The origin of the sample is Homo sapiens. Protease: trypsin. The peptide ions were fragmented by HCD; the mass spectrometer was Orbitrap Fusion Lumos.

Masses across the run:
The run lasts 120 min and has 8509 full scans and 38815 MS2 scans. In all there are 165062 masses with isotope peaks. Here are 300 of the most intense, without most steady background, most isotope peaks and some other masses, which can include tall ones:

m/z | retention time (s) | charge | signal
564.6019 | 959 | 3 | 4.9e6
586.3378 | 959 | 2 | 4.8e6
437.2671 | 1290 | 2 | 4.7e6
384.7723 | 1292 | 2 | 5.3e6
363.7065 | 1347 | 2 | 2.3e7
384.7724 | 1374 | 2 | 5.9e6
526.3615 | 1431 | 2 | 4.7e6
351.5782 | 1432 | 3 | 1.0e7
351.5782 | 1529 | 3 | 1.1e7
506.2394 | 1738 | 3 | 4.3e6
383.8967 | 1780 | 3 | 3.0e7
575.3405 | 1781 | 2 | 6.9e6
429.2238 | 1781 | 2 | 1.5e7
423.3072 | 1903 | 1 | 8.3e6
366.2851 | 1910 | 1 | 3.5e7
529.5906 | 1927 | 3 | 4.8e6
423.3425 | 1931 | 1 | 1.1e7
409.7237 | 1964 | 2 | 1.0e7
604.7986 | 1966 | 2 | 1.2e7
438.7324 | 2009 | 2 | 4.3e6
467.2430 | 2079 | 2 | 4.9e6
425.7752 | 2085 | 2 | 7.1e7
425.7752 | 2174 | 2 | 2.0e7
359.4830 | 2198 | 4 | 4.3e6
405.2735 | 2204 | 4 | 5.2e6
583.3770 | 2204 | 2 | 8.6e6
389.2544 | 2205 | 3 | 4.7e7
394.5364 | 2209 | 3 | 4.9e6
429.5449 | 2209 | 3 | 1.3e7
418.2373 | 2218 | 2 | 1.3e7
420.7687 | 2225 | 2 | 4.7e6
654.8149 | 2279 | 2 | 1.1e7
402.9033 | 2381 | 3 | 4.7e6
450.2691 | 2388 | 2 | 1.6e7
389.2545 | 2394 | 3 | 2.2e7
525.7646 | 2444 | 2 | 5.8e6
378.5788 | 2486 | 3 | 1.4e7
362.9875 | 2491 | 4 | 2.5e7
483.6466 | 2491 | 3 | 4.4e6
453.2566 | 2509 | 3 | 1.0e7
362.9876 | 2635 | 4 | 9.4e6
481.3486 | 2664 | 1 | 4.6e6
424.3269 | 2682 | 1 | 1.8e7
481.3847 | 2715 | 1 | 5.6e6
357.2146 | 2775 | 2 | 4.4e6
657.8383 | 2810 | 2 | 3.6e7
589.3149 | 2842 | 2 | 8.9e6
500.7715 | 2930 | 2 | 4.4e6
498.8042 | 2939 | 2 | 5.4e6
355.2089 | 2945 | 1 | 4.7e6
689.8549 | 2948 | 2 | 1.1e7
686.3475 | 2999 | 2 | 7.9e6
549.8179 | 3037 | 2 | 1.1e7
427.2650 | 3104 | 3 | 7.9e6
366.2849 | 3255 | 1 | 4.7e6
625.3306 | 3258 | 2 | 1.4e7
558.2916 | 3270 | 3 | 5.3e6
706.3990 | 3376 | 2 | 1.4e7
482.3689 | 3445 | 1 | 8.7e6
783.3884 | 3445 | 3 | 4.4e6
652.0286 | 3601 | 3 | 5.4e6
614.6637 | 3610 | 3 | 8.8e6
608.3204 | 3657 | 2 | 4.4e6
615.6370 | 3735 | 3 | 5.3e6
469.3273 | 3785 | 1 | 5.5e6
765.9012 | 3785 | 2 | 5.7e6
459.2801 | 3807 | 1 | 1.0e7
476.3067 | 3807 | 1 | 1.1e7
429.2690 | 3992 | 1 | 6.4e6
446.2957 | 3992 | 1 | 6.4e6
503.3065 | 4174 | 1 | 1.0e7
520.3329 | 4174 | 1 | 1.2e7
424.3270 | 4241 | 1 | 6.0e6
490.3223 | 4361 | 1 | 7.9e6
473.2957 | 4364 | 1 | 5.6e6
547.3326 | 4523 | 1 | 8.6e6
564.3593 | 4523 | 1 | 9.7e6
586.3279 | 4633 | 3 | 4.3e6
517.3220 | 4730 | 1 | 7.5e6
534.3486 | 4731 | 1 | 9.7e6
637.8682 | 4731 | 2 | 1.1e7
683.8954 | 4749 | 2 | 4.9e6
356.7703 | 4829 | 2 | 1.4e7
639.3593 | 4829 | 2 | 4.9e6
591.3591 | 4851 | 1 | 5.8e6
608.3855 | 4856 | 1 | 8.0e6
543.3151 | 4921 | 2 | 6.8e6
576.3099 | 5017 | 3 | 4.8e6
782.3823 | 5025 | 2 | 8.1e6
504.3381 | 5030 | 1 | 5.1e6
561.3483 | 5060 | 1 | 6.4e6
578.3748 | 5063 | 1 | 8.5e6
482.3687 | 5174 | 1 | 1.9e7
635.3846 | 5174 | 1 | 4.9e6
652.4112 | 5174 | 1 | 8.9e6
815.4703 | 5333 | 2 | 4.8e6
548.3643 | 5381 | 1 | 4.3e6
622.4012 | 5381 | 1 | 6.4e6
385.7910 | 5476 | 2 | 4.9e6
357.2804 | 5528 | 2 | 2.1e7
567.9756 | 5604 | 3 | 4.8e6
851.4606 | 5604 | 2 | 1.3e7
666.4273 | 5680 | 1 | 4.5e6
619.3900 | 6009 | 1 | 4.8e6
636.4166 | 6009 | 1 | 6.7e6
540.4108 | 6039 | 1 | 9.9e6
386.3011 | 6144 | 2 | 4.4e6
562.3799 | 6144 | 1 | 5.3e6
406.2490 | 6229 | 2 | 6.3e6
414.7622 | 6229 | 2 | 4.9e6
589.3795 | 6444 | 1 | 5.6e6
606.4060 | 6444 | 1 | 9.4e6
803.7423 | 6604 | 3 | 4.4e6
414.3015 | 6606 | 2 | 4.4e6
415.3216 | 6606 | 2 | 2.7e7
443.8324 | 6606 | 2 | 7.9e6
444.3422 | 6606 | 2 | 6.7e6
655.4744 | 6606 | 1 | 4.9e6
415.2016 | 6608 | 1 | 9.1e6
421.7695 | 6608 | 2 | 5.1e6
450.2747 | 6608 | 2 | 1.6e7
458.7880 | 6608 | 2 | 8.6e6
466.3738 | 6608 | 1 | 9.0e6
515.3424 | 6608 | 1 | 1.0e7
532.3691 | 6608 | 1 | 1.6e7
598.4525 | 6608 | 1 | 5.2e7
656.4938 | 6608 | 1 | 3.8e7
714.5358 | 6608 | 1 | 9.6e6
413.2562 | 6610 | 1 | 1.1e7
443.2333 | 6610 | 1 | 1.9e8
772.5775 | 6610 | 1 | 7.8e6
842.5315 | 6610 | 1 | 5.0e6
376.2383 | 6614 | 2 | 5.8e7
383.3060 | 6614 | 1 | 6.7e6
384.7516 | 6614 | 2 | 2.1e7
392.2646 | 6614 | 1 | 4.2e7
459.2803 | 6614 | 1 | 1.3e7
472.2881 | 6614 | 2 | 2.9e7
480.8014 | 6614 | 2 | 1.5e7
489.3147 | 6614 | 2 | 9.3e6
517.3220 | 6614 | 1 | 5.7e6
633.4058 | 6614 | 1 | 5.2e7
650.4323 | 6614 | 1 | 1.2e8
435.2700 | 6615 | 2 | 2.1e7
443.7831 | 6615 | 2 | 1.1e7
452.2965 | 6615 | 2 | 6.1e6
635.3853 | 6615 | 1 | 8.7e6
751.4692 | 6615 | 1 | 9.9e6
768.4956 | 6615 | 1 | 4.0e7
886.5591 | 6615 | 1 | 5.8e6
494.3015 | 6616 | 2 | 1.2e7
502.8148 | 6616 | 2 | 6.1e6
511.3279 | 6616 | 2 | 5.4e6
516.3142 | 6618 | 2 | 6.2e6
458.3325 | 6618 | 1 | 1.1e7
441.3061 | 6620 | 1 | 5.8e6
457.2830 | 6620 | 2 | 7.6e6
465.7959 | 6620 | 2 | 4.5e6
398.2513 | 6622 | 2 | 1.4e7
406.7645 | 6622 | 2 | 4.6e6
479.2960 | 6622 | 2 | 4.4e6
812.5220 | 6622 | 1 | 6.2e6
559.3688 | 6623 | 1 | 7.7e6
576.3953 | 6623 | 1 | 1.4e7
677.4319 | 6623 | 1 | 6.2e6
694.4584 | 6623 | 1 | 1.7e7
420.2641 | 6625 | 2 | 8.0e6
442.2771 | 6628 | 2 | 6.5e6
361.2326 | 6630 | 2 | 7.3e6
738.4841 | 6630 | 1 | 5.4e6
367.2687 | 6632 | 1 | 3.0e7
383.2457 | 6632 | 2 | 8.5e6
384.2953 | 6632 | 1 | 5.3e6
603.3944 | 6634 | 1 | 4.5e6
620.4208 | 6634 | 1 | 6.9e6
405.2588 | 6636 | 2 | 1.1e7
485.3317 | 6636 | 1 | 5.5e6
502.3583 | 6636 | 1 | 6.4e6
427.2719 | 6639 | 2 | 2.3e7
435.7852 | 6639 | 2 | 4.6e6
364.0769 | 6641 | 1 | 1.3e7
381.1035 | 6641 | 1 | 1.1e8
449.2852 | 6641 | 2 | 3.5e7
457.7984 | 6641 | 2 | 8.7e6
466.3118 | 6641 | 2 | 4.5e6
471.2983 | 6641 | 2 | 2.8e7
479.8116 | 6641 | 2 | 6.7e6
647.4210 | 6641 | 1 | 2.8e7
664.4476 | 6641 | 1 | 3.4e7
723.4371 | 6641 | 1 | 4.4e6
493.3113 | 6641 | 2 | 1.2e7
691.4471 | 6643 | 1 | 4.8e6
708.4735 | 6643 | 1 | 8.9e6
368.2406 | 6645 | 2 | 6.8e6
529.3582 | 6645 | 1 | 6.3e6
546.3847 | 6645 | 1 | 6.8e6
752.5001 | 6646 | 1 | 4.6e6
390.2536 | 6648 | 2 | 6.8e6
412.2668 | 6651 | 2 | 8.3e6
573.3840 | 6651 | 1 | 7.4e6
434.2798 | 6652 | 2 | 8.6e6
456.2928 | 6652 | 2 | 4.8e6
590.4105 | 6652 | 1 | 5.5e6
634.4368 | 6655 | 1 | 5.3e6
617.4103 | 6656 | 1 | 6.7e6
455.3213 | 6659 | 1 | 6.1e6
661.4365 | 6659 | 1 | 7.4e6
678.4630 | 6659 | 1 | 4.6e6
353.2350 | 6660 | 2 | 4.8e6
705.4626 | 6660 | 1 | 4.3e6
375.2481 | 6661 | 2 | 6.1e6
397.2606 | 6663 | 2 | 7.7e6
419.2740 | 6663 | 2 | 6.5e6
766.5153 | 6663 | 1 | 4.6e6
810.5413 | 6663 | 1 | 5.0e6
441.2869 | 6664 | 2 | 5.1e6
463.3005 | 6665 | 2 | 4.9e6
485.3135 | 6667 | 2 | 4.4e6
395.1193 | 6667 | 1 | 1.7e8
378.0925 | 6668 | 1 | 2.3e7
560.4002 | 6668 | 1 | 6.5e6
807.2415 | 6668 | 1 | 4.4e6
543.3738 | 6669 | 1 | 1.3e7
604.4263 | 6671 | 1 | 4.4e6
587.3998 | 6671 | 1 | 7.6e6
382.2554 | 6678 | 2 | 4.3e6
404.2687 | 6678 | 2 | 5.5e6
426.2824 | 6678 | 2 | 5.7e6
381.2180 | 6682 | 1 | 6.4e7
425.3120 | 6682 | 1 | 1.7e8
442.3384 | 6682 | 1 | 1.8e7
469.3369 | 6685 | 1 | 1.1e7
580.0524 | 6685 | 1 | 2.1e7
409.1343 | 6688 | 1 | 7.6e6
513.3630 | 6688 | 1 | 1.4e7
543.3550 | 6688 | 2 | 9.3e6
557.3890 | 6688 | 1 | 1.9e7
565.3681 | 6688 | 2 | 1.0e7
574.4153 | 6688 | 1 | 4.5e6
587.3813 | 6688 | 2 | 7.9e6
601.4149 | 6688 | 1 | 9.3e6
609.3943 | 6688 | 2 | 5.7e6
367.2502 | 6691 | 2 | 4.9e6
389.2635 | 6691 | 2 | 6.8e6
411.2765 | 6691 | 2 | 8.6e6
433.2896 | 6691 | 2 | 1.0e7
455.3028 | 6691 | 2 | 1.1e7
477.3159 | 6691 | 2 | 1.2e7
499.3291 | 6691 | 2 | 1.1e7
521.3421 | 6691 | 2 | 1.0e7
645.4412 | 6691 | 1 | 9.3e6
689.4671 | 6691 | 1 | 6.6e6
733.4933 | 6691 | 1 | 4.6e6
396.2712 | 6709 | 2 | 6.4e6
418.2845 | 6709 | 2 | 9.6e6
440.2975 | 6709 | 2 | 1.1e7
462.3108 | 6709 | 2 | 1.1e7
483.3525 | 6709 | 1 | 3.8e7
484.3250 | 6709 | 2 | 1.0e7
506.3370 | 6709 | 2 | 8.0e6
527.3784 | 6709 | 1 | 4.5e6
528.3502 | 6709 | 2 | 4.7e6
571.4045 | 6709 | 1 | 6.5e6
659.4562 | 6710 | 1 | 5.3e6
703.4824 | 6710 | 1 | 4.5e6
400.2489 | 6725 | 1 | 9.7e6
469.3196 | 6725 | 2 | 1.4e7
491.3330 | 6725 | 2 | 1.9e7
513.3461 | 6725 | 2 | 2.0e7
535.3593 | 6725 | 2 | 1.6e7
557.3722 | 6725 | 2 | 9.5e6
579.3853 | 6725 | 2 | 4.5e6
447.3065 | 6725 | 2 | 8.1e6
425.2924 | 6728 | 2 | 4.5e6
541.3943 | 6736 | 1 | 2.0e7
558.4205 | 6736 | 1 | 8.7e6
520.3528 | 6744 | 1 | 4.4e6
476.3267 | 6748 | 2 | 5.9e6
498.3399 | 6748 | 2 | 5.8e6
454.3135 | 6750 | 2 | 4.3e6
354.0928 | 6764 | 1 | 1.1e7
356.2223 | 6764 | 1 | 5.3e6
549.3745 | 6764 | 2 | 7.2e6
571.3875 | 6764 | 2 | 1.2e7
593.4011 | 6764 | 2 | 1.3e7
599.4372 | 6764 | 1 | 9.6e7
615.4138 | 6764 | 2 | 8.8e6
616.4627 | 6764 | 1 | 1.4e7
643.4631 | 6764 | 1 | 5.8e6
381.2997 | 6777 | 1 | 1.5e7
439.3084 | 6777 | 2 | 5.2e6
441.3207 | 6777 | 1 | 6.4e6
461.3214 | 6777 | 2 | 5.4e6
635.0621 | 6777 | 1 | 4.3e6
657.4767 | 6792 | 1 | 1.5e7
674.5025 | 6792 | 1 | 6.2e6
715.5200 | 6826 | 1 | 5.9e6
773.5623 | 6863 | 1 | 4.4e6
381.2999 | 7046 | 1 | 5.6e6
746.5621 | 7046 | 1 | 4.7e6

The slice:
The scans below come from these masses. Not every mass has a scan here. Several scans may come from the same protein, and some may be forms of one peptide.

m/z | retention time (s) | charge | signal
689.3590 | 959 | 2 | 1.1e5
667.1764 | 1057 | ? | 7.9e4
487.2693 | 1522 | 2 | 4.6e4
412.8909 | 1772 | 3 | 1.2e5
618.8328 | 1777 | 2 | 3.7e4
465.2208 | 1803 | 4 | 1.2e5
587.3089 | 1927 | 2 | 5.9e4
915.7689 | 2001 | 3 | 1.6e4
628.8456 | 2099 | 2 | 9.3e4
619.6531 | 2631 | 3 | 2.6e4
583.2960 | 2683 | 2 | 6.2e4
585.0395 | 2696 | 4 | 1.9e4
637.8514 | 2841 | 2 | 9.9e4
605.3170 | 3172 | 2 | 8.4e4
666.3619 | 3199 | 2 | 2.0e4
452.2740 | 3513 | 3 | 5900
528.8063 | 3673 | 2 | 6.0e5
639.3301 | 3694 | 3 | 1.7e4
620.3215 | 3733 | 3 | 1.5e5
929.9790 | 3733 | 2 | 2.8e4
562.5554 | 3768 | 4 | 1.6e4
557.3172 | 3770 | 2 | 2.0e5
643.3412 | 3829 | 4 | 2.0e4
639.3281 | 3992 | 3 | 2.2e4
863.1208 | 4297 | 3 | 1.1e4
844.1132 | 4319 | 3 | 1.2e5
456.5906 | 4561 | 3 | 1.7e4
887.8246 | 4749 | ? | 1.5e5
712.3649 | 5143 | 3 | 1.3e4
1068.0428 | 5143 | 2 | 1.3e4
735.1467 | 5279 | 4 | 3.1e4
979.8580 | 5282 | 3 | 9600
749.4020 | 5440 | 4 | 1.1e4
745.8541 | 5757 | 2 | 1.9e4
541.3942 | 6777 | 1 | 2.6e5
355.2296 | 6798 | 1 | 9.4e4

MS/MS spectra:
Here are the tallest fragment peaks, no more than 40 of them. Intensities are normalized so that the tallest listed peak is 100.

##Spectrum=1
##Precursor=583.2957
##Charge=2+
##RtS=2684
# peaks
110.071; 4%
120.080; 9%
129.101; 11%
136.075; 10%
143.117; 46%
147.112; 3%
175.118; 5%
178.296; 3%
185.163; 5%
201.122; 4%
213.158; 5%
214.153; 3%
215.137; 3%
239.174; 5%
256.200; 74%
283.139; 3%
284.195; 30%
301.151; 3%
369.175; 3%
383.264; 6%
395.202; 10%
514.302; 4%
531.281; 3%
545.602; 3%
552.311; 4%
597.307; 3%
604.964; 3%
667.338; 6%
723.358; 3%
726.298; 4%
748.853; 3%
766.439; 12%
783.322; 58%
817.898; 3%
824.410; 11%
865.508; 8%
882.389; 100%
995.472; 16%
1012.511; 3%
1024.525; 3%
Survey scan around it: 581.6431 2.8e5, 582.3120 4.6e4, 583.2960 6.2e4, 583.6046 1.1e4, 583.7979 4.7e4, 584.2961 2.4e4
Best match: [+57.0215]-LLVGSEDYGR
Assignment confidence: 0.85
Could also be: none
Assignments: {"y8": 882.389, "a2": 256.200, "y7": 783.322, "a1": 143.117, "b2": 284.195, "y9": 995.472, "immonium Y": 136.075, "y3": 395.202, "b3": 383.264, "y1": 175.118, "int. LV-28": 185.163, "int. LV": 213.158, "y6": 726.298}

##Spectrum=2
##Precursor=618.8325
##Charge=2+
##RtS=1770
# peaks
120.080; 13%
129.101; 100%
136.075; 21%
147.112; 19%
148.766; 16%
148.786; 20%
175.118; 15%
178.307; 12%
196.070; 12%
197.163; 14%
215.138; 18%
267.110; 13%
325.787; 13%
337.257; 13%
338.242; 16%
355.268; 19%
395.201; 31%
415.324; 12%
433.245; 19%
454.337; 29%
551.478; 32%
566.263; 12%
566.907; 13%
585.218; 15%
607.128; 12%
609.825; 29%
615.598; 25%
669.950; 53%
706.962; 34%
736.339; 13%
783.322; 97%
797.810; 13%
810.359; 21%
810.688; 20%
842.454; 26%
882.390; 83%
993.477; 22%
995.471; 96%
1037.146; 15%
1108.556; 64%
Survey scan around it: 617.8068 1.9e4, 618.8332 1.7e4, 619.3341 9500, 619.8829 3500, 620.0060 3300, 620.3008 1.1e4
Against scan 1, the neutral mass is about 71.07 Da heavier. The peaks in common include that scan's y1, y3, y7, y8 and y9. Moved by the same mass: scan 1's b2 to 355.268 (b3 here), b3 to 454.337 (b4 here).
Best match: KLLVGSEDYGR
Assignment confidence: 0.99
Could also be: none
Assignments: {"y7": 783.322, "y9": 995.471, "y8": 882.390, "y10": 1108.556, "y3": 395.201, "b4": 454.337, "precursor-18(2+)": 609.825, "b8": 842.454, "immonium Y": 136.075, "b3": 355.268, "b3-17": 338.242, "y1": 175.118, "b3-18": 337.257}

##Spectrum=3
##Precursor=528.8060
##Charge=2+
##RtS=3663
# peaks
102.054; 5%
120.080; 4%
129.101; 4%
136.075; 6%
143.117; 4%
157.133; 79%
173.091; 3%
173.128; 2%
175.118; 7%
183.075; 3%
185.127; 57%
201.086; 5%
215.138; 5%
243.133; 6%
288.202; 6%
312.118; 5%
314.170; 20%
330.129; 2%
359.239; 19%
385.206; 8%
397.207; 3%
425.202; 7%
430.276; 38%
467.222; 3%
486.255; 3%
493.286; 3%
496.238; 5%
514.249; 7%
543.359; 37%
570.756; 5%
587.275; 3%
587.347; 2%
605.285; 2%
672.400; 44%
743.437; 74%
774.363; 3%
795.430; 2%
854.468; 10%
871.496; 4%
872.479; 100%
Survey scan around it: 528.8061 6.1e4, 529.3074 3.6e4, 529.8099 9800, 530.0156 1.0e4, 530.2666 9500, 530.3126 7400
Best match: ALEAELAALR
Assignment confidence: 0.99
Could also be: none
Assignments: {"y8": 872.479, "a2": 157.133, "y7": 743.437, "b2": 185.127, "y6": 672.400, "y4": 430.276, "y5": 543.359, "b3": 314.170, "y3": 359.239, "y8-18": 854.468, "b4": 385.206, "b5": 514.249, "y1": 175.118, "y2": 288.202, "int. LE": 243.133, "b5-18": 496.238, "int. LE-28": 215.138, "immonium E": 102.054, "int. EAE-18": 312.118, "int. EA": 201.086, "int. EA-18": 183.075, "a5": 486.255, "y9(2+)": 493.286, "int. EA-28": 173.091, "int. EAE": 330.129}

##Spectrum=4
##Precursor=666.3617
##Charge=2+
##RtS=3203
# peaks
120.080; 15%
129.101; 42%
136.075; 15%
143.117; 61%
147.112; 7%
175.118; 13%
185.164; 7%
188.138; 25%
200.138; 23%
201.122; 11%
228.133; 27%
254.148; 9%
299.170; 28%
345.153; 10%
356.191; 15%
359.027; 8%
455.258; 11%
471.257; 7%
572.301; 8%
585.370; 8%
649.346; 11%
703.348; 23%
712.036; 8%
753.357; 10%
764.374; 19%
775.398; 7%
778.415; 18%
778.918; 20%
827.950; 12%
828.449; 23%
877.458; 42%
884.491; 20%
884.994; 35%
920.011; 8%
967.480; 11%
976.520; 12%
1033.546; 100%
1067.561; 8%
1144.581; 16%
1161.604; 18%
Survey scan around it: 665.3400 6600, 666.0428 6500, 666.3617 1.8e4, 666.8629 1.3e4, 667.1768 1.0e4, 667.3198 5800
Best match: [+57.0215]-LQGVLDSTLNSK
Assignment confidence: 0.85
Could also be: none
Assignments: {"y10": 1033.546, "a1": 143.117, "y1-18": 129.101, "y8": 877.458, "b2": 299.170, "int. LN": 228.133, "int. LN-28": 200.138, "y7": 764.374, "y11": 1161.604, "y11-17": 1144.581, "b3": 356.191, "y9": 976.520, "b4": 455.258, "y6": 649.346, "y11-18(2+)": 572.301, "y1": 147.112}

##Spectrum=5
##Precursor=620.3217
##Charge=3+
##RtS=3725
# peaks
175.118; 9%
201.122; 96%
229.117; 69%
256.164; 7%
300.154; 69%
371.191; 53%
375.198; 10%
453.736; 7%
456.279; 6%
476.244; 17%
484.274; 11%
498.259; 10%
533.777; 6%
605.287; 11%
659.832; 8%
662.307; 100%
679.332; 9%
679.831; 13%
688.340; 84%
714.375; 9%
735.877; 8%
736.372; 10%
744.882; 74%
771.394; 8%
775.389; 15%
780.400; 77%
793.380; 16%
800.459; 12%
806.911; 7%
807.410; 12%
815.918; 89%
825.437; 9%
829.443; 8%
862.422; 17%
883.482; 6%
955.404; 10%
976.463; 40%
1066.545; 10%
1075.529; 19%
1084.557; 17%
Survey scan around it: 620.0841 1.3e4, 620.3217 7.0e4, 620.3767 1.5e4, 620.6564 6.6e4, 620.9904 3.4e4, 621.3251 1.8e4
Best match: DLAALGDKVNSLGETAER
Assignment confidence: 0.99
Could also be: none
Assignments: {"y6": 662.307, "a2": 201.122, "y16(2+)": 815.918, "y13(2+)": 688.340, "y15(2+)": 780.400, "y14(2+)": 744.882, "b3": 300.154, "b2": 229.117, "b4": 371.191, "y9": 976.463, "y10": 1075.529, "y8": 862.422, "y4": 476.244, "b11": 1084.557, "y7": 775.389, "y13-17(2+)": 679.831, "y16-17(2+)": 807.410, "b5": 484.274, "y5": 605.287, "y14-17(2+)": 736.372, "b11-18": 1066.545, "y3": 375.198, "y13-18(2+)": 679.332, "y1": 175.118, "y12(2+)": 659.832, "y14-18(2+)": 735.877, "y15-18(2+)": 771.394, "y16-18(2+)": 806.911, "int. LAA": 256.164, "b9": 883.482, "b11-18(2+)": 533.777, "a5": 456.279}

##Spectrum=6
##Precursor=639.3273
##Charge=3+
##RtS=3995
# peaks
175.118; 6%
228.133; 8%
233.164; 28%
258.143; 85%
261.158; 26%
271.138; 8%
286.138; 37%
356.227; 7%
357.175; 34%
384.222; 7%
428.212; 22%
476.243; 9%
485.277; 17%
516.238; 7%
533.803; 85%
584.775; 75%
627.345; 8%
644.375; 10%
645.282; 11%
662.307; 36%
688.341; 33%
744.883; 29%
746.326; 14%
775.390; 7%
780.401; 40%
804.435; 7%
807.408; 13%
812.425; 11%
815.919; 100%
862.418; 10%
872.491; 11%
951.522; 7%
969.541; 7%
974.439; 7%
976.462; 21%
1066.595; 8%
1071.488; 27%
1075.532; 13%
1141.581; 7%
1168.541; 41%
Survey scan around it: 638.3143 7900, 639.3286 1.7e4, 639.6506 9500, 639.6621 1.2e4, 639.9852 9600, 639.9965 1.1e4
Compared with scan 5, this peptide measures about 57.02 Da heavier. Recurring here: scan 5's y7, y8, y9, y10, y13(2+), y14(2+), y15(2+) and y16(2+). Moved by the same mass: that scan's b2 to 286.138, b3 to 357.175, b4 to 428.212, b11 to 1141.581.
Best match: [+57.0215]-DLAALGDKVNSLGETAER
Assignment confidence: 0.70
Could also be: none
Assignments: {"y16(2+)": 815.919, "a2": 258.143, "y15(2+)": 780.401, "b2": 286.138, "y6": 662.307, "b3": 357.175, "y13(2+)": 688.341, "y14(2+)": 744.883, "b4": 428.212, "y9": 976.462, "y10": 1075.532, "y16-17(2+)": 807.408, "y6-17": 645.282, "y8": 862.418, "y4": 476.243, "b11": 1141.581, "y7": 775.390, "y1": 175.118}

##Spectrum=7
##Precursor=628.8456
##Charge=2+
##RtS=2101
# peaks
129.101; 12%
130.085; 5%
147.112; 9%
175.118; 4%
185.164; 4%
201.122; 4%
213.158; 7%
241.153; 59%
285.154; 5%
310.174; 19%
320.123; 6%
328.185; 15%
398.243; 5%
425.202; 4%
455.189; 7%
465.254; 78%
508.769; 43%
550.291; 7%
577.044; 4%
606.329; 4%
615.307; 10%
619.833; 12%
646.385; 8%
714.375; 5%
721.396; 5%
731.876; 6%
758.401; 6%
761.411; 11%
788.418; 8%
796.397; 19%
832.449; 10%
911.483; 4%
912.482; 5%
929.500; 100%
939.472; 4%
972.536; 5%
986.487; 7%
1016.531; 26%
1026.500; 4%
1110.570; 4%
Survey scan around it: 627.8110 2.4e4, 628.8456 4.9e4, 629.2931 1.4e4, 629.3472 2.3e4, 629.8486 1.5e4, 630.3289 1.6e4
Best match: [+57.0215]-VQLTPGQTEVK
Assignment confidence: 0.40
Could also be: none
Assignments: {"precursor-18(2+)": 619.833, "a1": 129.101, "y1": 147.112, "y7": 758.401, "b2": 285.154, "y1-17": 130.085, "y9": 972.536, "b3": 398.243, "b10": 1110.570}

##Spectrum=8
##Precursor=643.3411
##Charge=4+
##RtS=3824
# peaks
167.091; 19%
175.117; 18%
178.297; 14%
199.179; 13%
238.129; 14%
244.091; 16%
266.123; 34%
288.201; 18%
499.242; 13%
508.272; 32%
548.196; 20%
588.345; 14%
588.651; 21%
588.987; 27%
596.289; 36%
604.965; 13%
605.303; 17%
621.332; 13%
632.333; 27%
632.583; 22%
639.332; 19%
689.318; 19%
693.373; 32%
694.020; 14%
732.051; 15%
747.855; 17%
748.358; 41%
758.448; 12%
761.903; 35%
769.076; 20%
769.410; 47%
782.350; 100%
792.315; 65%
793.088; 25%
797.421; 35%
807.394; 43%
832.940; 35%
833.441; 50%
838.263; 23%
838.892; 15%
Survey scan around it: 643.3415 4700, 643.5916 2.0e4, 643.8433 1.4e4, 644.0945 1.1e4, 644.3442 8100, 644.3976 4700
Best match: H[+57.0215]ALLEADVAAHQDRIDGITIQAR
Assignment confidence: 0.20
Could also be: [+57.0215]-HALLEADVAAHQDRIDGITIQAR [0.15]
Too few site-determining ions to place the modification firmly.
Assignments for the leading candidate: {"y15(2+)+i": 833.441, "y21(3+)+i": 769.410, "b7": 807.394, "y15(2+)": 832.940, "y13(2+)": 761.903, "y14(2+)": 797.421, "b2": 266.123, "y13(3+)": 508.272, "y12(2+)": 693.373, "y16(3+)+i": 588.987, "y16(3+)": 588.651, "y21(3+)": 769.076, "a1": 167.091, "y1": 175.117, "b16(3+)+i": 605.303, "a2": 238.129, "y5": 588.345, "b5": 621.332, "b16(3+)": 604.965, "y7": 758.448}

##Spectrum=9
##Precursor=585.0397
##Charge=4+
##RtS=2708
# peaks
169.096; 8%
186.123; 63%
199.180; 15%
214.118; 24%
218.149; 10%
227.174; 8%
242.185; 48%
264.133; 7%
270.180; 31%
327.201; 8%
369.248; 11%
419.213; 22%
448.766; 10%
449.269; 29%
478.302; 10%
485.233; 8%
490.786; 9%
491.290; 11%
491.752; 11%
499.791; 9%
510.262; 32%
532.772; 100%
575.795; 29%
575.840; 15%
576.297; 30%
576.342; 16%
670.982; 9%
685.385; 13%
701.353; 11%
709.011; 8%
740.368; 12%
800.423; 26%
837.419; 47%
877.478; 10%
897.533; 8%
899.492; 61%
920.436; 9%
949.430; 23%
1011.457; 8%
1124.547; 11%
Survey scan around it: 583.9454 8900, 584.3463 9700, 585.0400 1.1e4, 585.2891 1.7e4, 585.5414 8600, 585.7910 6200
Best match: NVIIWGNHSSTQYPDVNH[+57.0215]AK
Assignment confidence: 0.30
Could also be: NVIIWGNHSSTQYPD[+57.0215]VNHAK [0.10]
Too few site-determining ions to place the modification firmly.
Assignments for the leading candidate: {"a2": 186.123, "y7": 837.419, "b2": 214.118, "y16(2+)": 949.430, "y7(2+)": 419.213, "y6": 740.368, "y2": 218.149, "y17(3+)": 670.982, "b3": 327.201}

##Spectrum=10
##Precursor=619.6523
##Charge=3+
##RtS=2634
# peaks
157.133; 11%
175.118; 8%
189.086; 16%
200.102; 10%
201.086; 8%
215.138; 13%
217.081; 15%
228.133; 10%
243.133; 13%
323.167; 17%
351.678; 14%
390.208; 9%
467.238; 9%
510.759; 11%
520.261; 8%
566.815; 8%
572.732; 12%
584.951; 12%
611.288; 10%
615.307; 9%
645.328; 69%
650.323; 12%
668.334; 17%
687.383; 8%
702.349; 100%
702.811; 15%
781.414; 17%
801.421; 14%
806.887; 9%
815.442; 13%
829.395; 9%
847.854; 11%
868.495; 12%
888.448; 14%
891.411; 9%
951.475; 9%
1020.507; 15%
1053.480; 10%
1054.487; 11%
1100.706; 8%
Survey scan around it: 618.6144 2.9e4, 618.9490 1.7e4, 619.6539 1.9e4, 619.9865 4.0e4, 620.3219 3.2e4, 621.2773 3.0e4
Best match: [+57.0215]-IGPQQSISTSVGPSASQR
Assignment confidence: 0.70
Could also be: none
Assignments: {"y7": 702.349, "y6": 645.328, "b7": 781.414, "b6": 668.334, "y6(2+)": 323.167, "int. ST": 189.086, "y8": 801.421, "y7(2+)": 351.678, "y9": 888.448, "b6-18": 650.323, "b2": 228.133, "y16-17(2+)": 806.887, "y3": 390.208, "y1": 175.118}

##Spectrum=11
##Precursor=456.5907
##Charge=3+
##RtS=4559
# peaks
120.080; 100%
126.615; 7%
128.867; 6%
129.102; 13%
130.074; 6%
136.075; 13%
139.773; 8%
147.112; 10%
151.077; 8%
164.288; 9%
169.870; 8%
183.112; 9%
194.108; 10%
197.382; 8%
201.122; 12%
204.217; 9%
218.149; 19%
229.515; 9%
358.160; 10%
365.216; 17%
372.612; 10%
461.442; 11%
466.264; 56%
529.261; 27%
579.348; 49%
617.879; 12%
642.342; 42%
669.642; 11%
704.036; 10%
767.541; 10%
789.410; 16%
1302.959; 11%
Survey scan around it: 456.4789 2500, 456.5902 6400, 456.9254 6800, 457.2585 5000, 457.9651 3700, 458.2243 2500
Best match: [+57.0215]-KVEDLFLTFAK
Assignment confidence: 0.40
Could also be: KVED[+57.0215]LFLTFAK [0.15]; KVE[+57.0215]DLFLTFAK [0.15]
Too few site-determining ions to place the modification firmly.
Assignments for the leading candidate: {"immonium F": 120.080, "y4": 466.264, "y5": 579.348, "b5": 642.342, "b4": 529.261, "y2": 218.149, "y3": 365.216, "b6": 789.410, "y1-18": 129.102, "y2-17": 201.122, "y1": 147.112, "int. EDL": 358.160, "y3(2+)": 183.112}

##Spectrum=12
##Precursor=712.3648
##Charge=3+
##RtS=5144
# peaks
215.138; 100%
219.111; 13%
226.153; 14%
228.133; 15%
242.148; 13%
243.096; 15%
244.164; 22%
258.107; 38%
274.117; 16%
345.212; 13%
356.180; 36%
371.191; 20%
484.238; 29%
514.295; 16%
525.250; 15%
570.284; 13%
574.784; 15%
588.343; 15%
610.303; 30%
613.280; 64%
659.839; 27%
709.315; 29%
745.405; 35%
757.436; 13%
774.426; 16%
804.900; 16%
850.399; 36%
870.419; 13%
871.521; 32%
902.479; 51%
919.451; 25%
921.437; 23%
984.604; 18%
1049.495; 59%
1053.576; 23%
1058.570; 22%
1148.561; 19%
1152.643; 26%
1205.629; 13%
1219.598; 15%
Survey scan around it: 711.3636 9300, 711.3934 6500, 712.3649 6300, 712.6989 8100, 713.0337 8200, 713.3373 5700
Best match: AIEHADGGVAAGVAVLDNPYPV
Assignment confidence: 0.90
Could also be: none
Assignments: {"y2": 215.138, "b12": 1049.495, "b9": 850.399, "b14(2+)": 610.303, "b15(2+)": 659.839, "b10": 921.437, "b13": 1148.561, "int. GVA": 228.133, "b13(2+)": 574.784, "b12(2+)": 525.250, "b14": 1219.598, "int. VAA": 242.148}

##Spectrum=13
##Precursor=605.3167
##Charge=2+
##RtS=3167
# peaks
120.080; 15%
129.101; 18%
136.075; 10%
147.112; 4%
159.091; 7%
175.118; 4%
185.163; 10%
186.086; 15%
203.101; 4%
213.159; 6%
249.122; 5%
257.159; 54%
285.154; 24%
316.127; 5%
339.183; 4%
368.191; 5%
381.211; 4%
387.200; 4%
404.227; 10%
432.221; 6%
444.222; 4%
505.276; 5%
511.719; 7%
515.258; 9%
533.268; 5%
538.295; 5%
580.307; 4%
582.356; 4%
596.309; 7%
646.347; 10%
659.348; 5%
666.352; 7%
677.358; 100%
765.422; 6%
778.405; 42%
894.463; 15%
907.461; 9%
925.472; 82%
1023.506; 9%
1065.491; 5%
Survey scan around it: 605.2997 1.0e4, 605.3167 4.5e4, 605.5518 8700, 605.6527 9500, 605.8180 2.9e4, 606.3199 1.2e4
Best match: AGGVFTPGAAFSK
Assignment confidence: 0.99
Could also be: none
Assignments: {"y7": 677.358, "y9": 925.472, "a4": 257.159, "y8": 778.405, "b4": 285.154, "y1-18": 129.101, "immonium F": 120.080, "b3": 186.086, "a5": 404.227, "y9-18": 907.461, "b6-18": 515.258, "precursor-18(2+)": 596.309, "b5": 432.221, "b6": 533.268, "y7-18": 659.348, "y5-18": 505.276, "int. FT": 249.122, "y7(2+)": 339.183, "y6": 580.307, "int. PGAAF": 444.222, "y3": 381.211, "y1": 147.112}

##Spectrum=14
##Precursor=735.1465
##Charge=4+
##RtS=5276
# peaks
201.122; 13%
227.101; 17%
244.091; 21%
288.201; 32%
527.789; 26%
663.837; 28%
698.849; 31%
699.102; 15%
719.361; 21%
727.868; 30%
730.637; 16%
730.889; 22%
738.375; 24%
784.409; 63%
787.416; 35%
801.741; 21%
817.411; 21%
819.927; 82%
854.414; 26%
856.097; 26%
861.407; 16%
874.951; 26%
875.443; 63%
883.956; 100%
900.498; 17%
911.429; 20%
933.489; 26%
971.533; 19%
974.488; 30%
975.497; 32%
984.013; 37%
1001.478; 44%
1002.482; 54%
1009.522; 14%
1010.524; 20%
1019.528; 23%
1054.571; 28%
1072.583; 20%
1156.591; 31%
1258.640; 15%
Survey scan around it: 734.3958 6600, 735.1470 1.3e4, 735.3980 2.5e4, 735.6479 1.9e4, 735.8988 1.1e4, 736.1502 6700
Best match: LSKEETVLATVQALQTASHLSQQADLR
Assignment confidence: 0.90
Could also be: none
Assignments: {"y16(2+)": 883.956, "y15(2+)": 819.927, "y14(2+)": 784.409, "y16-17(2+)": 875.443, "y18(2+)": 984.013, "b7": 787.416, "y2": 288.201, "y18-17(2+)": 975.497, "y13(2+)": 727.868, "y12(2+)": 663.837, "b10-18": 1054.571, "y17(2+)": 933.489, "y16-18(2+)": 874.951, "b10-18(2+)": 527.789, "y19(2+)": 1019.528, "precursor-17(4+)": 730.889, "y7": 817.411, "b10": 1072.583, "y19-18(2+)": 1010.524, "b9": 971.533, "b8": 900.498, "precursor-18(4+)": 730.637, "b2": 201.122}

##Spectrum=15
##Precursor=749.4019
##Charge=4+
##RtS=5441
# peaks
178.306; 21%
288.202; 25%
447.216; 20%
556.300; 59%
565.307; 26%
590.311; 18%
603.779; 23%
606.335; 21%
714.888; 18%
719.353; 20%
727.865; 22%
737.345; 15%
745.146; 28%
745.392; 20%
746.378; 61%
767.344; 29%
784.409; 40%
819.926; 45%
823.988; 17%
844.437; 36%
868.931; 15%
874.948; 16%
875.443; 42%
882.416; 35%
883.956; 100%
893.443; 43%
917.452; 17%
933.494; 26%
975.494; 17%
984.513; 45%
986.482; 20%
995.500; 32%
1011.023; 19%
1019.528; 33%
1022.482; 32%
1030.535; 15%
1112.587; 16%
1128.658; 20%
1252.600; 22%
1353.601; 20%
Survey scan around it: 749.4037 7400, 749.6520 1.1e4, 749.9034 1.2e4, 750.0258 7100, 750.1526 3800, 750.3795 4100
Best match: none found

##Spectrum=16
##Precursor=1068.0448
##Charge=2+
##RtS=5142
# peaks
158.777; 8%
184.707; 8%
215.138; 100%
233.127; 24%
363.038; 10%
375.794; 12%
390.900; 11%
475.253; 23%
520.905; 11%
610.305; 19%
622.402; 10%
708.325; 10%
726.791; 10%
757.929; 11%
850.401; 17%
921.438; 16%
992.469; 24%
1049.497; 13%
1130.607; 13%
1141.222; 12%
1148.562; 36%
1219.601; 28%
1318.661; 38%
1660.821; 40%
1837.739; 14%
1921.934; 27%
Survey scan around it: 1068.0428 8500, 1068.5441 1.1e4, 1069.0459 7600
The same neutral mass as scan 12, at another charge and at about the same time. Shared peaks include scan 12's b9, b10, b12, b13, b14, b14(2+) and y2.
Best match: AIEHADGGVAAGVAVLDNPYPV
Assignment confidence: 0.90
Could also be: none
Assignments: {"y2": 215.138, "b18": 1660.821, "b15": 1318.661, "b13": 1148.562, "b14": 1219.601, "b11": 992.469, "y4": 475.253, "b14(2+)": 610.305, "b9": 850.401, "b10": 921.438, "b12": 1049.497}

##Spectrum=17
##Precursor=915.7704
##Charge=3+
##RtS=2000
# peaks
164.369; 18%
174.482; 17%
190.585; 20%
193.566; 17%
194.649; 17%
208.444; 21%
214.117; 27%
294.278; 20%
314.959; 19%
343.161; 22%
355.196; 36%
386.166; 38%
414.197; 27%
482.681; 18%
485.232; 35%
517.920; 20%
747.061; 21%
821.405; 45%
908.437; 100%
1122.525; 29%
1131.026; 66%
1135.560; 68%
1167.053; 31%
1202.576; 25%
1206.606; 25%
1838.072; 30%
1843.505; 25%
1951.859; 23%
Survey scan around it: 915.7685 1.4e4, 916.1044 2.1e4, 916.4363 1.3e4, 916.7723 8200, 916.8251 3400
Best match: VNEAAPEKPQDDSGTAGGISSTSASVNR
Assignment confidence: 0.90
Could also be: none
Assignments: {"y9": 908.437, "y12": 1135.560, "y23(2+)": 1131.026, "y8": 821.405, "int. NEAA": 386.166, "int. PEK": 355.196, "b5": 485.232, "y23-17(2+)": 1122.525, "b4": 414.197, "b2": 214.117, "y13": 1206.606, "b3": 343.161}

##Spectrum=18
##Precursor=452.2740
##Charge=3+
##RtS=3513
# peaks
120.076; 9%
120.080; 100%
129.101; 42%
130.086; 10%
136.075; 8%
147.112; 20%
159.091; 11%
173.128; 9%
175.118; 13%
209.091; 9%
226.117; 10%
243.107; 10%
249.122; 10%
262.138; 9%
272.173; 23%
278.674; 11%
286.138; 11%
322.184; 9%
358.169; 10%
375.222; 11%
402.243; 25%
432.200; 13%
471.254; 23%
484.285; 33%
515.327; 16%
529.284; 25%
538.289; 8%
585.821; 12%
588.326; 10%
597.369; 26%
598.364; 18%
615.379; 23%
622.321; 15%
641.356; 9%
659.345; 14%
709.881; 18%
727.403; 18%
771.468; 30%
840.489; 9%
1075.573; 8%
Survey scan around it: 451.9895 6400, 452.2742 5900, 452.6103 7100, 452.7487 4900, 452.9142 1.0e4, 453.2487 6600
Best match: [+57.0215]-GKDLIGVQNLLK
Assignment confidence: 0.65
Could also be: GK[+57.0215]DLIGVQNLLK [0.05]
Too few site-determining ions to place the modification firmly.
Assignments for the leading candidate: {"y1-18": 129.101, "y7": 771.468, "y5": 615.379, "b4": 471.254, "y1": 147.112, "b2-17": 226.117, "y1-17": 130.086, "b3": 358.169, "b6": 641.356}

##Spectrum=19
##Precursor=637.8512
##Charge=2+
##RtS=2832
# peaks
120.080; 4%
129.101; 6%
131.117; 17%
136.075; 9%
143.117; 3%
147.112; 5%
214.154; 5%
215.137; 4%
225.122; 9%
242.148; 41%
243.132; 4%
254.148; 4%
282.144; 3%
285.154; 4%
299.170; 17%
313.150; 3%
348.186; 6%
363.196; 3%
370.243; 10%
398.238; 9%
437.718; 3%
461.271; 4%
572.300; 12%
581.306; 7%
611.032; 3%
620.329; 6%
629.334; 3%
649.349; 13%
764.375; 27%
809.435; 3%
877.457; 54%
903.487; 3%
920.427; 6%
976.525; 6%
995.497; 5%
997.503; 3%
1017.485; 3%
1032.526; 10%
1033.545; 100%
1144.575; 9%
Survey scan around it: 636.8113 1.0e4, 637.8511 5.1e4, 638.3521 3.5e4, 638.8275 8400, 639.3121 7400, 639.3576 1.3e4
Compared with scan 4, the neutral mass is about 57.02 Da lighter. Recurring here: scan 4's y1, y6, y7, y8, y9 and y10. Shifted by that mass: that scan's b2 to 242.148, b3 to 299.170, b4 to 398.238.
Best match: LQGVLDSTLNSK
Assignment confidence: 0.99
Could also be: none
Assignments: {"y10": 1033.545, "y8": 877.457, "b2": 242.148, "y7": 764.375, "b3": 299.170, "y6": 649.349, "y11-18(2+)": 572.300, "a4": 370.243, "b4": 398.238, "b2-17": 225.122, "y11-17": 1144.575, "y11(2+)": 581.306, "y9": 976.525, "y1-18": 129.101, "y3": 348.186, "a2": 214.154, "y1": 147.112, "int. QGV": 285.154, "y4": 461.271, "int. TL": 215.137, "b3-17": 282.144, "precursor-17(2+)": 629.334}

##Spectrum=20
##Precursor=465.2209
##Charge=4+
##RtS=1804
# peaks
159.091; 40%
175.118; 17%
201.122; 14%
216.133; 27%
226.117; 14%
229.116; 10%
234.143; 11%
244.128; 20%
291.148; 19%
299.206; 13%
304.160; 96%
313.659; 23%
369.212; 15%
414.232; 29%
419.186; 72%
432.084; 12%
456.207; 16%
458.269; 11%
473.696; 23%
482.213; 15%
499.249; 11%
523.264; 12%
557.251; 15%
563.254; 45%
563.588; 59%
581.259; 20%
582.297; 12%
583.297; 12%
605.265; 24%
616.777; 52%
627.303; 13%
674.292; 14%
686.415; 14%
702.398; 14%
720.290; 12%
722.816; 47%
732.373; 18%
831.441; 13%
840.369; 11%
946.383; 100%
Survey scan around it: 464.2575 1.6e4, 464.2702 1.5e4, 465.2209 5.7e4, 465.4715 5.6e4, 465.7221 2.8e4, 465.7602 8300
Best match: [+57.0215]-IKDPDASKPEDWDER
Assignment confidence: 0.50
Could also be: IK[+57.0215]DPDASKPEDWDER [0.30]
Too few site-determining ions to place the modification firmly.
Assignments for the leading candidate: {"y7": 946.383, "y2": 304.160, "y3": 419.186, "y14(3+)+i": 563.588, "y10(2+)": 616.777, "y12(2+)": 722.816, "y14(3+)": 563.254, "immonium W": 159.091, "b3": 414.232, "int. SK": 216.133, "y4": 605.265, "b5(2+)": 313.659, "y7(2+)": 473.696, "y9(2+)": 581.259, "int. KD": 244.128, "y1": 175.118, "int. KDPD": 456.207, "y12(3+)": 482.213, "y11(2+)": 674.292, "b2": 299.206, "b11(2+)": 627.303, "y5": 720.290, "int. PDASK": 499.249}

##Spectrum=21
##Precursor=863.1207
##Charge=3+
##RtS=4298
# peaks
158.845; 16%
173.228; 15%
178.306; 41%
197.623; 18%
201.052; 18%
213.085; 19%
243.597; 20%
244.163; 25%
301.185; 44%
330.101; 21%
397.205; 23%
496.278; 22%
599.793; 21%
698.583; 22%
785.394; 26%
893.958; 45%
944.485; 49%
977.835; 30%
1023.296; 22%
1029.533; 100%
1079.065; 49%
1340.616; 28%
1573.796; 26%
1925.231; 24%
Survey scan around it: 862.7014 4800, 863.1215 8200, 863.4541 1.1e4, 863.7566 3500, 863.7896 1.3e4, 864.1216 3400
Best match: ISTEVGITNVDLSTVDK[+57.0215]DQSIAPK
Assignment confidence: 0.10
Could also be: ISTEVGITNVDLSTVDKD[+57.0215]QSIAPK [0.10]; ISTEVGITNVDLSTVD[+57.0215]KDQSIAPK [0.10]; ISTEVGITNVD[+57.0215]LSTVDKDQSIAPK [0.05]
Too few site-determining ions to place the modification firmly.
Assignments for the leading candidate: {"y19(2+)": 1029.533, "y17(2+)": 944.485, "y20(2+)": 1079.065, "y16(2+)": 893.958, "y14": 1573.796, "y2": 244.163}

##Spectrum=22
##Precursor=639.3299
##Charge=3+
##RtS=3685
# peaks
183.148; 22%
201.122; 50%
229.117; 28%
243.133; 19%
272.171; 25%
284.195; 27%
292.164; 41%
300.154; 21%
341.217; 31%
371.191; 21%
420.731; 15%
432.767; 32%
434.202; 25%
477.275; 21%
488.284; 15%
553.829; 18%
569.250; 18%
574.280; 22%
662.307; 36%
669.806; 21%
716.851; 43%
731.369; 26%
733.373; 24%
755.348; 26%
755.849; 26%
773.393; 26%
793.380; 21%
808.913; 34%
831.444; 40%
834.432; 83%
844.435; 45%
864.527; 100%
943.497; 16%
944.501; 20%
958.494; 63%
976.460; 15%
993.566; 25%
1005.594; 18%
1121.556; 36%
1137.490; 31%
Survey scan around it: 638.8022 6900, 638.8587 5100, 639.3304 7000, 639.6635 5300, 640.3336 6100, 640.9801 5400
Best match: DLAALGDK[+57.0215]VNSLGETAER
Assignment confidence: 0.20
Could also be: DLAALGD[+57.0215]KVNSLGETAER [0.20]
Too few site-determining ions to place the modification firmly.
Assignments for the leading candidate: {"a2": 201.122, "y16(2+)": 844.435, "y13(2+)": 716.851, "y6": 662.307, "y15(2+)": 808.913, "b2": 229.117, "y14(2+)": 773.393, "b4": 371.191, "b3": 300.154, "y9": 976.460}

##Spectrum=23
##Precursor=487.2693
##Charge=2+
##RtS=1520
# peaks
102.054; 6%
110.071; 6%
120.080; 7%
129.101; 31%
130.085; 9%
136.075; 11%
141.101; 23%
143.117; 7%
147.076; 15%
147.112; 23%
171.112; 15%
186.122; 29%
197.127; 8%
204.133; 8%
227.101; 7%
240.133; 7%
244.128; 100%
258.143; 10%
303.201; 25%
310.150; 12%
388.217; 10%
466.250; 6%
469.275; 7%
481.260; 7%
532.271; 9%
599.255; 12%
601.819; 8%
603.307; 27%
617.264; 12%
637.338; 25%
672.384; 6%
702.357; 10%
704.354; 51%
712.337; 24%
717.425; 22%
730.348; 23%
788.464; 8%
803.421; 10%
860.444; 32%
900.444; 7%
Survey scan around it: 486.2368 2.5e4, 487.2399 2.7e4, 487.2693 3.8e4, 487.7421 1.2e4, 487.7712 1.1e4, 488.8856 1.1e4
Best match: LGVTAND[+57.0215]VK
Assignment confidence: 0.30
Could also be: none
Assignments: {"y6": 704.354, "y8": 860.444, "y1-18": 129.101, "y5": 603.307, "y1": 147.112, "b2": 171.112, "y7": 803.421, "int. GVT": 258.143, "y1-17": 130.085, "y4": 532.271, "a2": 143.117, "int. GVT-18": 240.133}

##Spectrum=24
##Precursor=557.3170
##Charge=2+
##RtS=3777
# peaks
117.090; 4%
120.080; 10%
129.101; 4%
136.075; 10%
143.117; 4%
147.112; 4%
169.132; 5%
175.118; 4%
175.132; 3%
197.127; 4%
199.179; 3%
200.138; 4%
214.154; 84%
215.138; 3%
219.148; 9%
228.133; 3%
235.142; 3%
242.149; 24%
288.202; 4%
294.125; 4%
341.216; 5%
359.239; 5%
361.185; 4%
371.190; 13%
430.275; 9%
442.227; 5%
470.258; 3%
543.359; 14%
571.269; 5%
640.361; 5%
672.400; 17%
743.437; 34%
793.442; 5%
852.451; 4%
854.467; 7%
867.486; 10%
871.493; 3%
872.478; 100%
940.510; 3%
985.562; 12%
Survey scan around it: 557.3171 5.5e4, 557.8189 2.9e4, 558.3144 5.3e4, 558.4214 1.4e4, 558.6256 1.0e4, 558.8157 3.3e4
Against scan 3, the neutral mass is about 57.02 Da heavier. The peaks in common include that scan's y1, y2, y3, y4, y5, y6, y7 and y8. Shifted by that mass: that scan's b2 to 242.149, b3 to 371.190, b4 to 442.227, b5 to 571.269.
Best match: [+57.0215]-ALEAELAALR
Assignment confidence: 0.85
Could also be: none
Assignments: {"y8": 872.478, "a2": 214.154, "y7": 743.437, "b2": 242.149, "y6": 672.400, "y5": 543.359, "b3": 371.190, "y9": 985.562, "y4": 430.275, "y8-18": 854.467, "b5": 571.269, "y3": 359.239, "b4": 442.227, "y2": 288.202, "y1": 175.118}

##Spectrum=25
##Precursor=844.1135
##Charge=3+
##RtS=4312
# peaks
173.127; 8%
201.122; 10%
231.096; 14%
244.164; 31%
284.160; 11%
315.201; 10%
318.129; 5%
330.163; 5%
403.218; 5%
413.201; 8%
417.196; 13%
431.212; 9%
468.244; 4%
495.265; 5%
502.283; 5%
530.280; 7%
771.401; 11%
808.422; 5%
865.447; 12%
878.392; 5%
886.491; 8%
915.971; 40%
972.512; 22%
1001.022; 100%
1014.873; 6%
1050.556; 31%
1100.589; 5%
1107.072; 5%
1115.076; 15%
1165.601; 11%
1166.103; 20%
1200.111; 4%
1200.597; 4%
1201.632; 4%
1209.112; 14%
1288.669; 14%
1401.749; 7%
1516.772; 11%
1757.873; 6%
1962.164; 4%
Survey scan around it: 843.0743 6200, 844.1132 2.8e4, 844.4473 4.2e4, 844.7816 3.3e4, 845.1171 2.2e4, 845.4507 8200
Best match: ISTEVGITNVDLSTVDKDQSIAPK
Assignment confidence: 0.99
Could also be: none
Assignments: {"y19(2+)": 1001.022, "y17(2+)": 915.971, "y20(2+)": 1050.556, "y2": 244.164, "y18(2+)": 972.512, "y22(2+)+i": 1166.103, "y21(2+)": 1115.076, "y23(2+)": 1209.112, "y12": 1288.669, "int. TE": 231.096, "int. STEV": 417.196, "y16(2+)": 865.447, "b3-18": 284.160, "y22(2+)": 1165.601, "y14": 1516.772, "b2": 201.122, "y3": 315.201, "b4": 431.212, "a2": 173.127, "y8": 886.491, "b4-18": 413.201, "b5": 530.280, "y13": 1401.749, "int. STE": 318.129, "a5": 502.283, "y15(2+)": 808.422, "y10": 1100.589, "a4": 403.218, "int. TEV": 330.163, "y11": 1201.632, "y23-18(2+)": 1200.111, "y23-17(2+)": 1200.597}

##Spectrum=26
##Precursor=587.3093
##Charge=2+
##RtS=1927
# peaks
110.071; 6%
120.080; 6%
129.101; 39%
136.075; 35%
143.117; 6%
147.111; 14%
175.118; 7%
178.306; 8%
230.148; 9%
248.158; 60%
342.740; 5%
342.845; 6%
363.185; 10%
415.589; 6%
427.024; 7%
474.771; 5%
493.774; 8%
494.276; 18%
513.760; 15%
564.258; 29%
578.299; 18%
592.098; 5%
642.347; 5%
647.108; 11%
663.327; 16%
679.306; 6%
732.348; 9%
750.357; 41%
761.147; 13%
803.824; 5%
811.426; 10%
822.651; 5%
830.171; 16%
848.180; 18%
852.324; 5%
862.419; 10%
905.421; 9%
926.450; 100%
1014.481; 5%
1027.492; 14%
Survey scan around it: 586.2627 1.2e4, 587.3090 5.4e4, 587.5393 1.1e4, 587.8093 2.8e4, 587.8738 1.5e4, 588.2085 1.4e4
Best match: [+57.0215]-EAAPEKKDTK
Assignment confidence: 0.35
Could also be: none
Assignments: {"b8": 926.450, "y2": 248.158, "y1-18": 129.101, "precursor-18(2+)": 578.299, "y9(2+)": 494.276, "y1": 147.111, "b9": 1027.492, "b7": 811.426, "y3": 363.185, "y2-18": 230.148}

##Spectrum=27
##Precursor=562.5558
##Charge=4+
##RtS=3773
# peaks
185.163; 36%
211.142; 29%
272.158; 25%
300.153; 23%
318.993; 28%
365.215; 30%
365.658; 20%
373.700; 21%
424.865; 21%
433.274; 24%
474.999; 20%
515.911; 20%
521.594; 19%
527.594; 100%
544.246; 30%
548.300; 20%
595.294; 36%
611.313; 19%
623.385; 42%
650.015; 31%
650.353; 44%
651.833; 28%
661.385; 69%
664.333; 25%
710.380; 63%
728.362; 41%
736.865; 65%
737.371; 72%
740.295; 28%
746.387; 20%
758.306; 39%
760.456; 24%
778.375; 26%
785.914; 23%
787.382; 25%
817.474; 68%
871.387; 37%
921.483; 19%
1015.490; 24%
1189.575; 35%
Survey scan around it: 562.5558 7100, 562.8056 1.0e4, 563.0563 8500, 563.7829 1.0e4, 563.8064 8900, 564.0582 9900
Best match: [+57.0215]-LEAELAAHEPAIQGVLDTGKK
Assignment confidence: 0.25
Could also be: LE[+57.0215]AELAAHEPAIQGVLDTGKK [0.10]
Too few site-determining ions to place the modification firmly.
Assignments for the leading candidate: {"b7-18": 737.371, "y6": 661.385, "y8": 817.474, "y19(3+)+i": 650.353, "b11(2+)": 595.294, "b11": 1189.575, "y19(3+)": 650.015, "b12(2+)": 651.833, "a2": 272.158, "y7": 760.456, "y4": 433.274, "b2": 300.153, "y5": 548.300}

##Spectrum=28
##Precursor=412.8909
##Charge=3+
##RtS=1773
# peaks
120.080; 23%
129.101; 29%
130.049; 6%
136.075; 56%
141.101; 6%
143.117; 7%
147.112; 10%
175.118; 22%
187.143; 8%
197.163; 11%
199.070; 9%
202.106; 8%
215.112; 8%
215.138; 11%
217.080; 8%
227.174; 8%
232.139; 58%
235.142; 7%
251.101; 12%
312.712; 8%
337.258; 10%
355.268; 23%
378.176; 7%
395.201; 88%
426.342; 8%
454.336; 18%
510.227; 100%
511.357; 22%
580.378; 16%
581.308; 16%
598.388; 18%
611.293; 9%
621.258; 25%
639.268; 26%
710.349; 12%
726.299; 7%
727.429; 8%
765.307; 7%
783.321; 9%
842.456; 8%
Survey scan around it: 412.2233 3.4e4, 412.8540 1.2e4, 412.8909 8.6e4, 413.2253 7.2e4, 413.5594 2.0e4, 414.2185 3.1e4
The same neutral mass as scan 2, in a different charge state and at about the same time. Recurring here: scan 2's b3, b4, b8, y1, y3 and y7.
Best match: KLLVGSEDYGR
Assignment confidence: 0.99
Could also be: none
Assignments: {"y4": 510.227, "y3": 395.201, "y2": 232.139, "immonium Y": 136.075, "y5": 639.268, "y5-18": 621.258, "b3": 355.268, "b5": 511.357, "y1": 175.118, "b4": 454.336, "b6": 598.388, "b6-18": 580.378, "b3-18": 337.258, "int. SE-18": 199.070, "y7": 783.321, "b8": 842.456, "int. SE": 217.080, "a4": 426.342, "y2-17": 215.112, "int. LL": 227.174, "b7": 727.429, "y3-17": 378.176, "y6": 726.299, "y7-18": 765.307}

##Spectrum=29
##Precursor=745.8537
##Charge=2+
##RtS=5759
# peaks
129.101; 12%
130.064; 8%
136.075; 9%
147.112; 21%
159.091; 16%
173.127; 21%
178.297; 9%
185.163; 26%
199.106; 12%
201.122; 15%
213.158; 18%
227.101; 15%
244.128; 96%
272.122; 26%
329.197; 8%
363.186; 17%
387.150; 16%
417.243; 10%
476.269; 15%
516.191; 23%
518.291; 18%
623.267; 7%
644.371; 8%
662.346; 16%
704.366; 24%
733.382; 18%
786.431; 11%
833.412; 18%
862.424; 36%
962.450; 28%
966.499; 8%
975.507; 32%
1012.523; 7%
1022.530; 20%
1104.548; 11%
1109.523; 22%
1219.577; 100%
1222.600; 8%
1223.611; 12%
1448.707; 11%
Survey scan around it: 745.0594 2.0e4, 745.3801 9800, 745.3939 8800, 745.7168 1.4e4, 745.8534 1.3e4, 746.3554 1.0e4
Best match: [+57.0215]-DVDEIEAWISEK
Assignment confidence: 0.60
Could also be: D[+57.0215]VDEIEAWISEK [0.10]
Too few site-determining ions to place the modification firmly.
Assignments for the leading candidate: {"y10": 1219.577, "a2": 244.128, "y7": 862.424, "y8": 975.507, "b2": 272.122, "b4": 516.191, "y1": 147.112, "int. IS-28": 173.127, "y6": 733.382, "y3": 363.186, "y5": 662.346, "immonium W": 159.091, "b3": 387.150, "int. IS": 201.122, "y4": 476.269, "y1-18": 129.101, "y9": 1104.548}

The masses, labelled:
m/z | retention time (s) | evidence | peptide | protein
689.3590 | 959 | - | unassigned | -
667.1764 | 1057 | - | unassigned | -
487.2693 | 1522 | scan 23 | LGVTAND[+57.0215]VK (only a guess) | MDH1, if the peptide is right
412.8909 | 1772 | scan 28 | KLLVGSEDYGR | SPTAN1
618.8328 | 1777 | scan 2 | KLLVGSEDYGR | SPTAN1
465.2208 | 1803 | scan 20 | [+57.0215]-IKDPDASKPEDWDER (only a guess) | CALR, if the peptide is right
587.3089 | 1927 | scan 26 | [+57.0215]-EAAPEKKDTK (only a guess) | NEFH, if the peptide is right
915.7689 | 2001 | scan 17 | VNEAAPEKPQDDSGTAGGISSTSASVNR | UBR4
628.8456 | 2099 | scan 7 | [+57.0215]-VQLTPGQTEVK (only a guess) | UBR4, if the peptide is right
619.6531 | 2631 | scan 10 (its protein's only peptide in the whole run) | [+57.0215]-IGPQQSISTSVGPSASQR (uncertain) | RAB2B, if the peptide is right (rests on one peptide)
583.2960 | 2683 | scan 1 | [+57.0215]-LLVGSEDYGR | SPTAN1
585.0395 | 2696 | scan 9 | NVIIWGNHSSTQYPDVNH[+57.0215]AK (only a guess) | MDH1, if the peptide is right
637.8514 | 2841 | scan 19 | LQGVLDSTLNSK | CADPS
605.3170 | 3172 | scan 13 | AGGVFTPGAAFSK | SCCPDH
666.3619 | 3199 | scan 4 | [+57.0215]-LQGVLDSTLNSK | CADPS
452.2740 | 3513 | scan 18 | [+57.0215]-GKDLIGVQNLLK (uncertain) | SPTAN1, if the peptide is right
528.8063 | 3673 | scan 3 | ALEAELAALR | INA
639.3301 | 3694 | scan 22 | DLAALGDK[+57.0215]VNSLGETAER (only a guess) | SPTAN1, if the peptide is right
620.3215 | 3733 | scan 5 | DLAALGDKVNSLGETAER | SPTAN1
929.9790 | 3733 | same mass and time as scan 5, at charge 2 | DLAALGDKVNSLGETAER | SPTAN1
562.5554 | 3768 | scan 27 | [+57.0215]-LEAELAAHEPAIQGVLDTGKK (only a guess) | SPTAN1, if the peptide is right
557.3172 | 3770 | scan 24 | [+57.0215]-ALEAELAALR | INA
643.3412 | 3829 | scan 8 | H[+57.0215]ALLEADVAAHQDRIDGITIQAR (only a guess) | SPTAN1, if the peptide is right
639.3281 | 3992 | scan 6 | [+57.0215]-DLAALGDKVNSLGETAER (uncertain) | SPTAN1, if the peptide is right
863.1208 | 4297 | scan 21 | ISTEVGITNVDLSTVDK[+57.0215]DQSIAPK (only a guess) | RPN2, if the peptide is right
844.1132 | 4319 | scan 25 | ISTEVGITNVDLSTVDKDQSIAPK | RPN2
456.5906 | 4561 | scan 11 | [+57.0215]-KVEDLFLTFAK (only a guess) | SPTAN1, if the peptide is right
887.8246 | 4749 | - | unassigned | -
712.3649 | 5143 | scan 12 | AIEHADGGVAAGVAVLDNPYPV | GSS
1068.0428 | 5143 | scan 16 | AIEHADGGVAAGVAVLDNPYPV | GSS
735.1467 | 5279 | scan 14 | LSKEETVLATVQALQTASHLSQQADLR | RPN2
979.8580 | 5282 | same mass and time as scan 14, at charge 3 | LSKEETVLATVQALQTASHLSQQADLR | RPN2
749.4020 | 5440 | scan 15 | unassigned | -
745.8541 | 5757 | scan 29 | [+57.0215]-DVDEIEAWISEK (uncertain) | SPTAN1, if the peptide is right
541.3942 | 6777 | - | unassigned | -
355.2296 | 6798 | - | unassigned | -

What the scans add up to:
- Scans 1, 2, 5 and 28: 3 peptides of Spectrin alpha chain, non-erythrocytic 1 (SPTAN1, Q13813). These scans cover residues 1281-1298 and 1784-1794 of its 2472 residues. Scans 6, 8, 11, 18, 22, 27 and 29 may belong here too.
- Scans 14 and 25: 2 peptides of Dolichyl-diphosphooligosaccharide--protein glycosyltransferase subunit 2 (RPN2, P04844). These scans cover residues 152-178 and 369-392 of its 631 residues. Scan 21 may belong here too.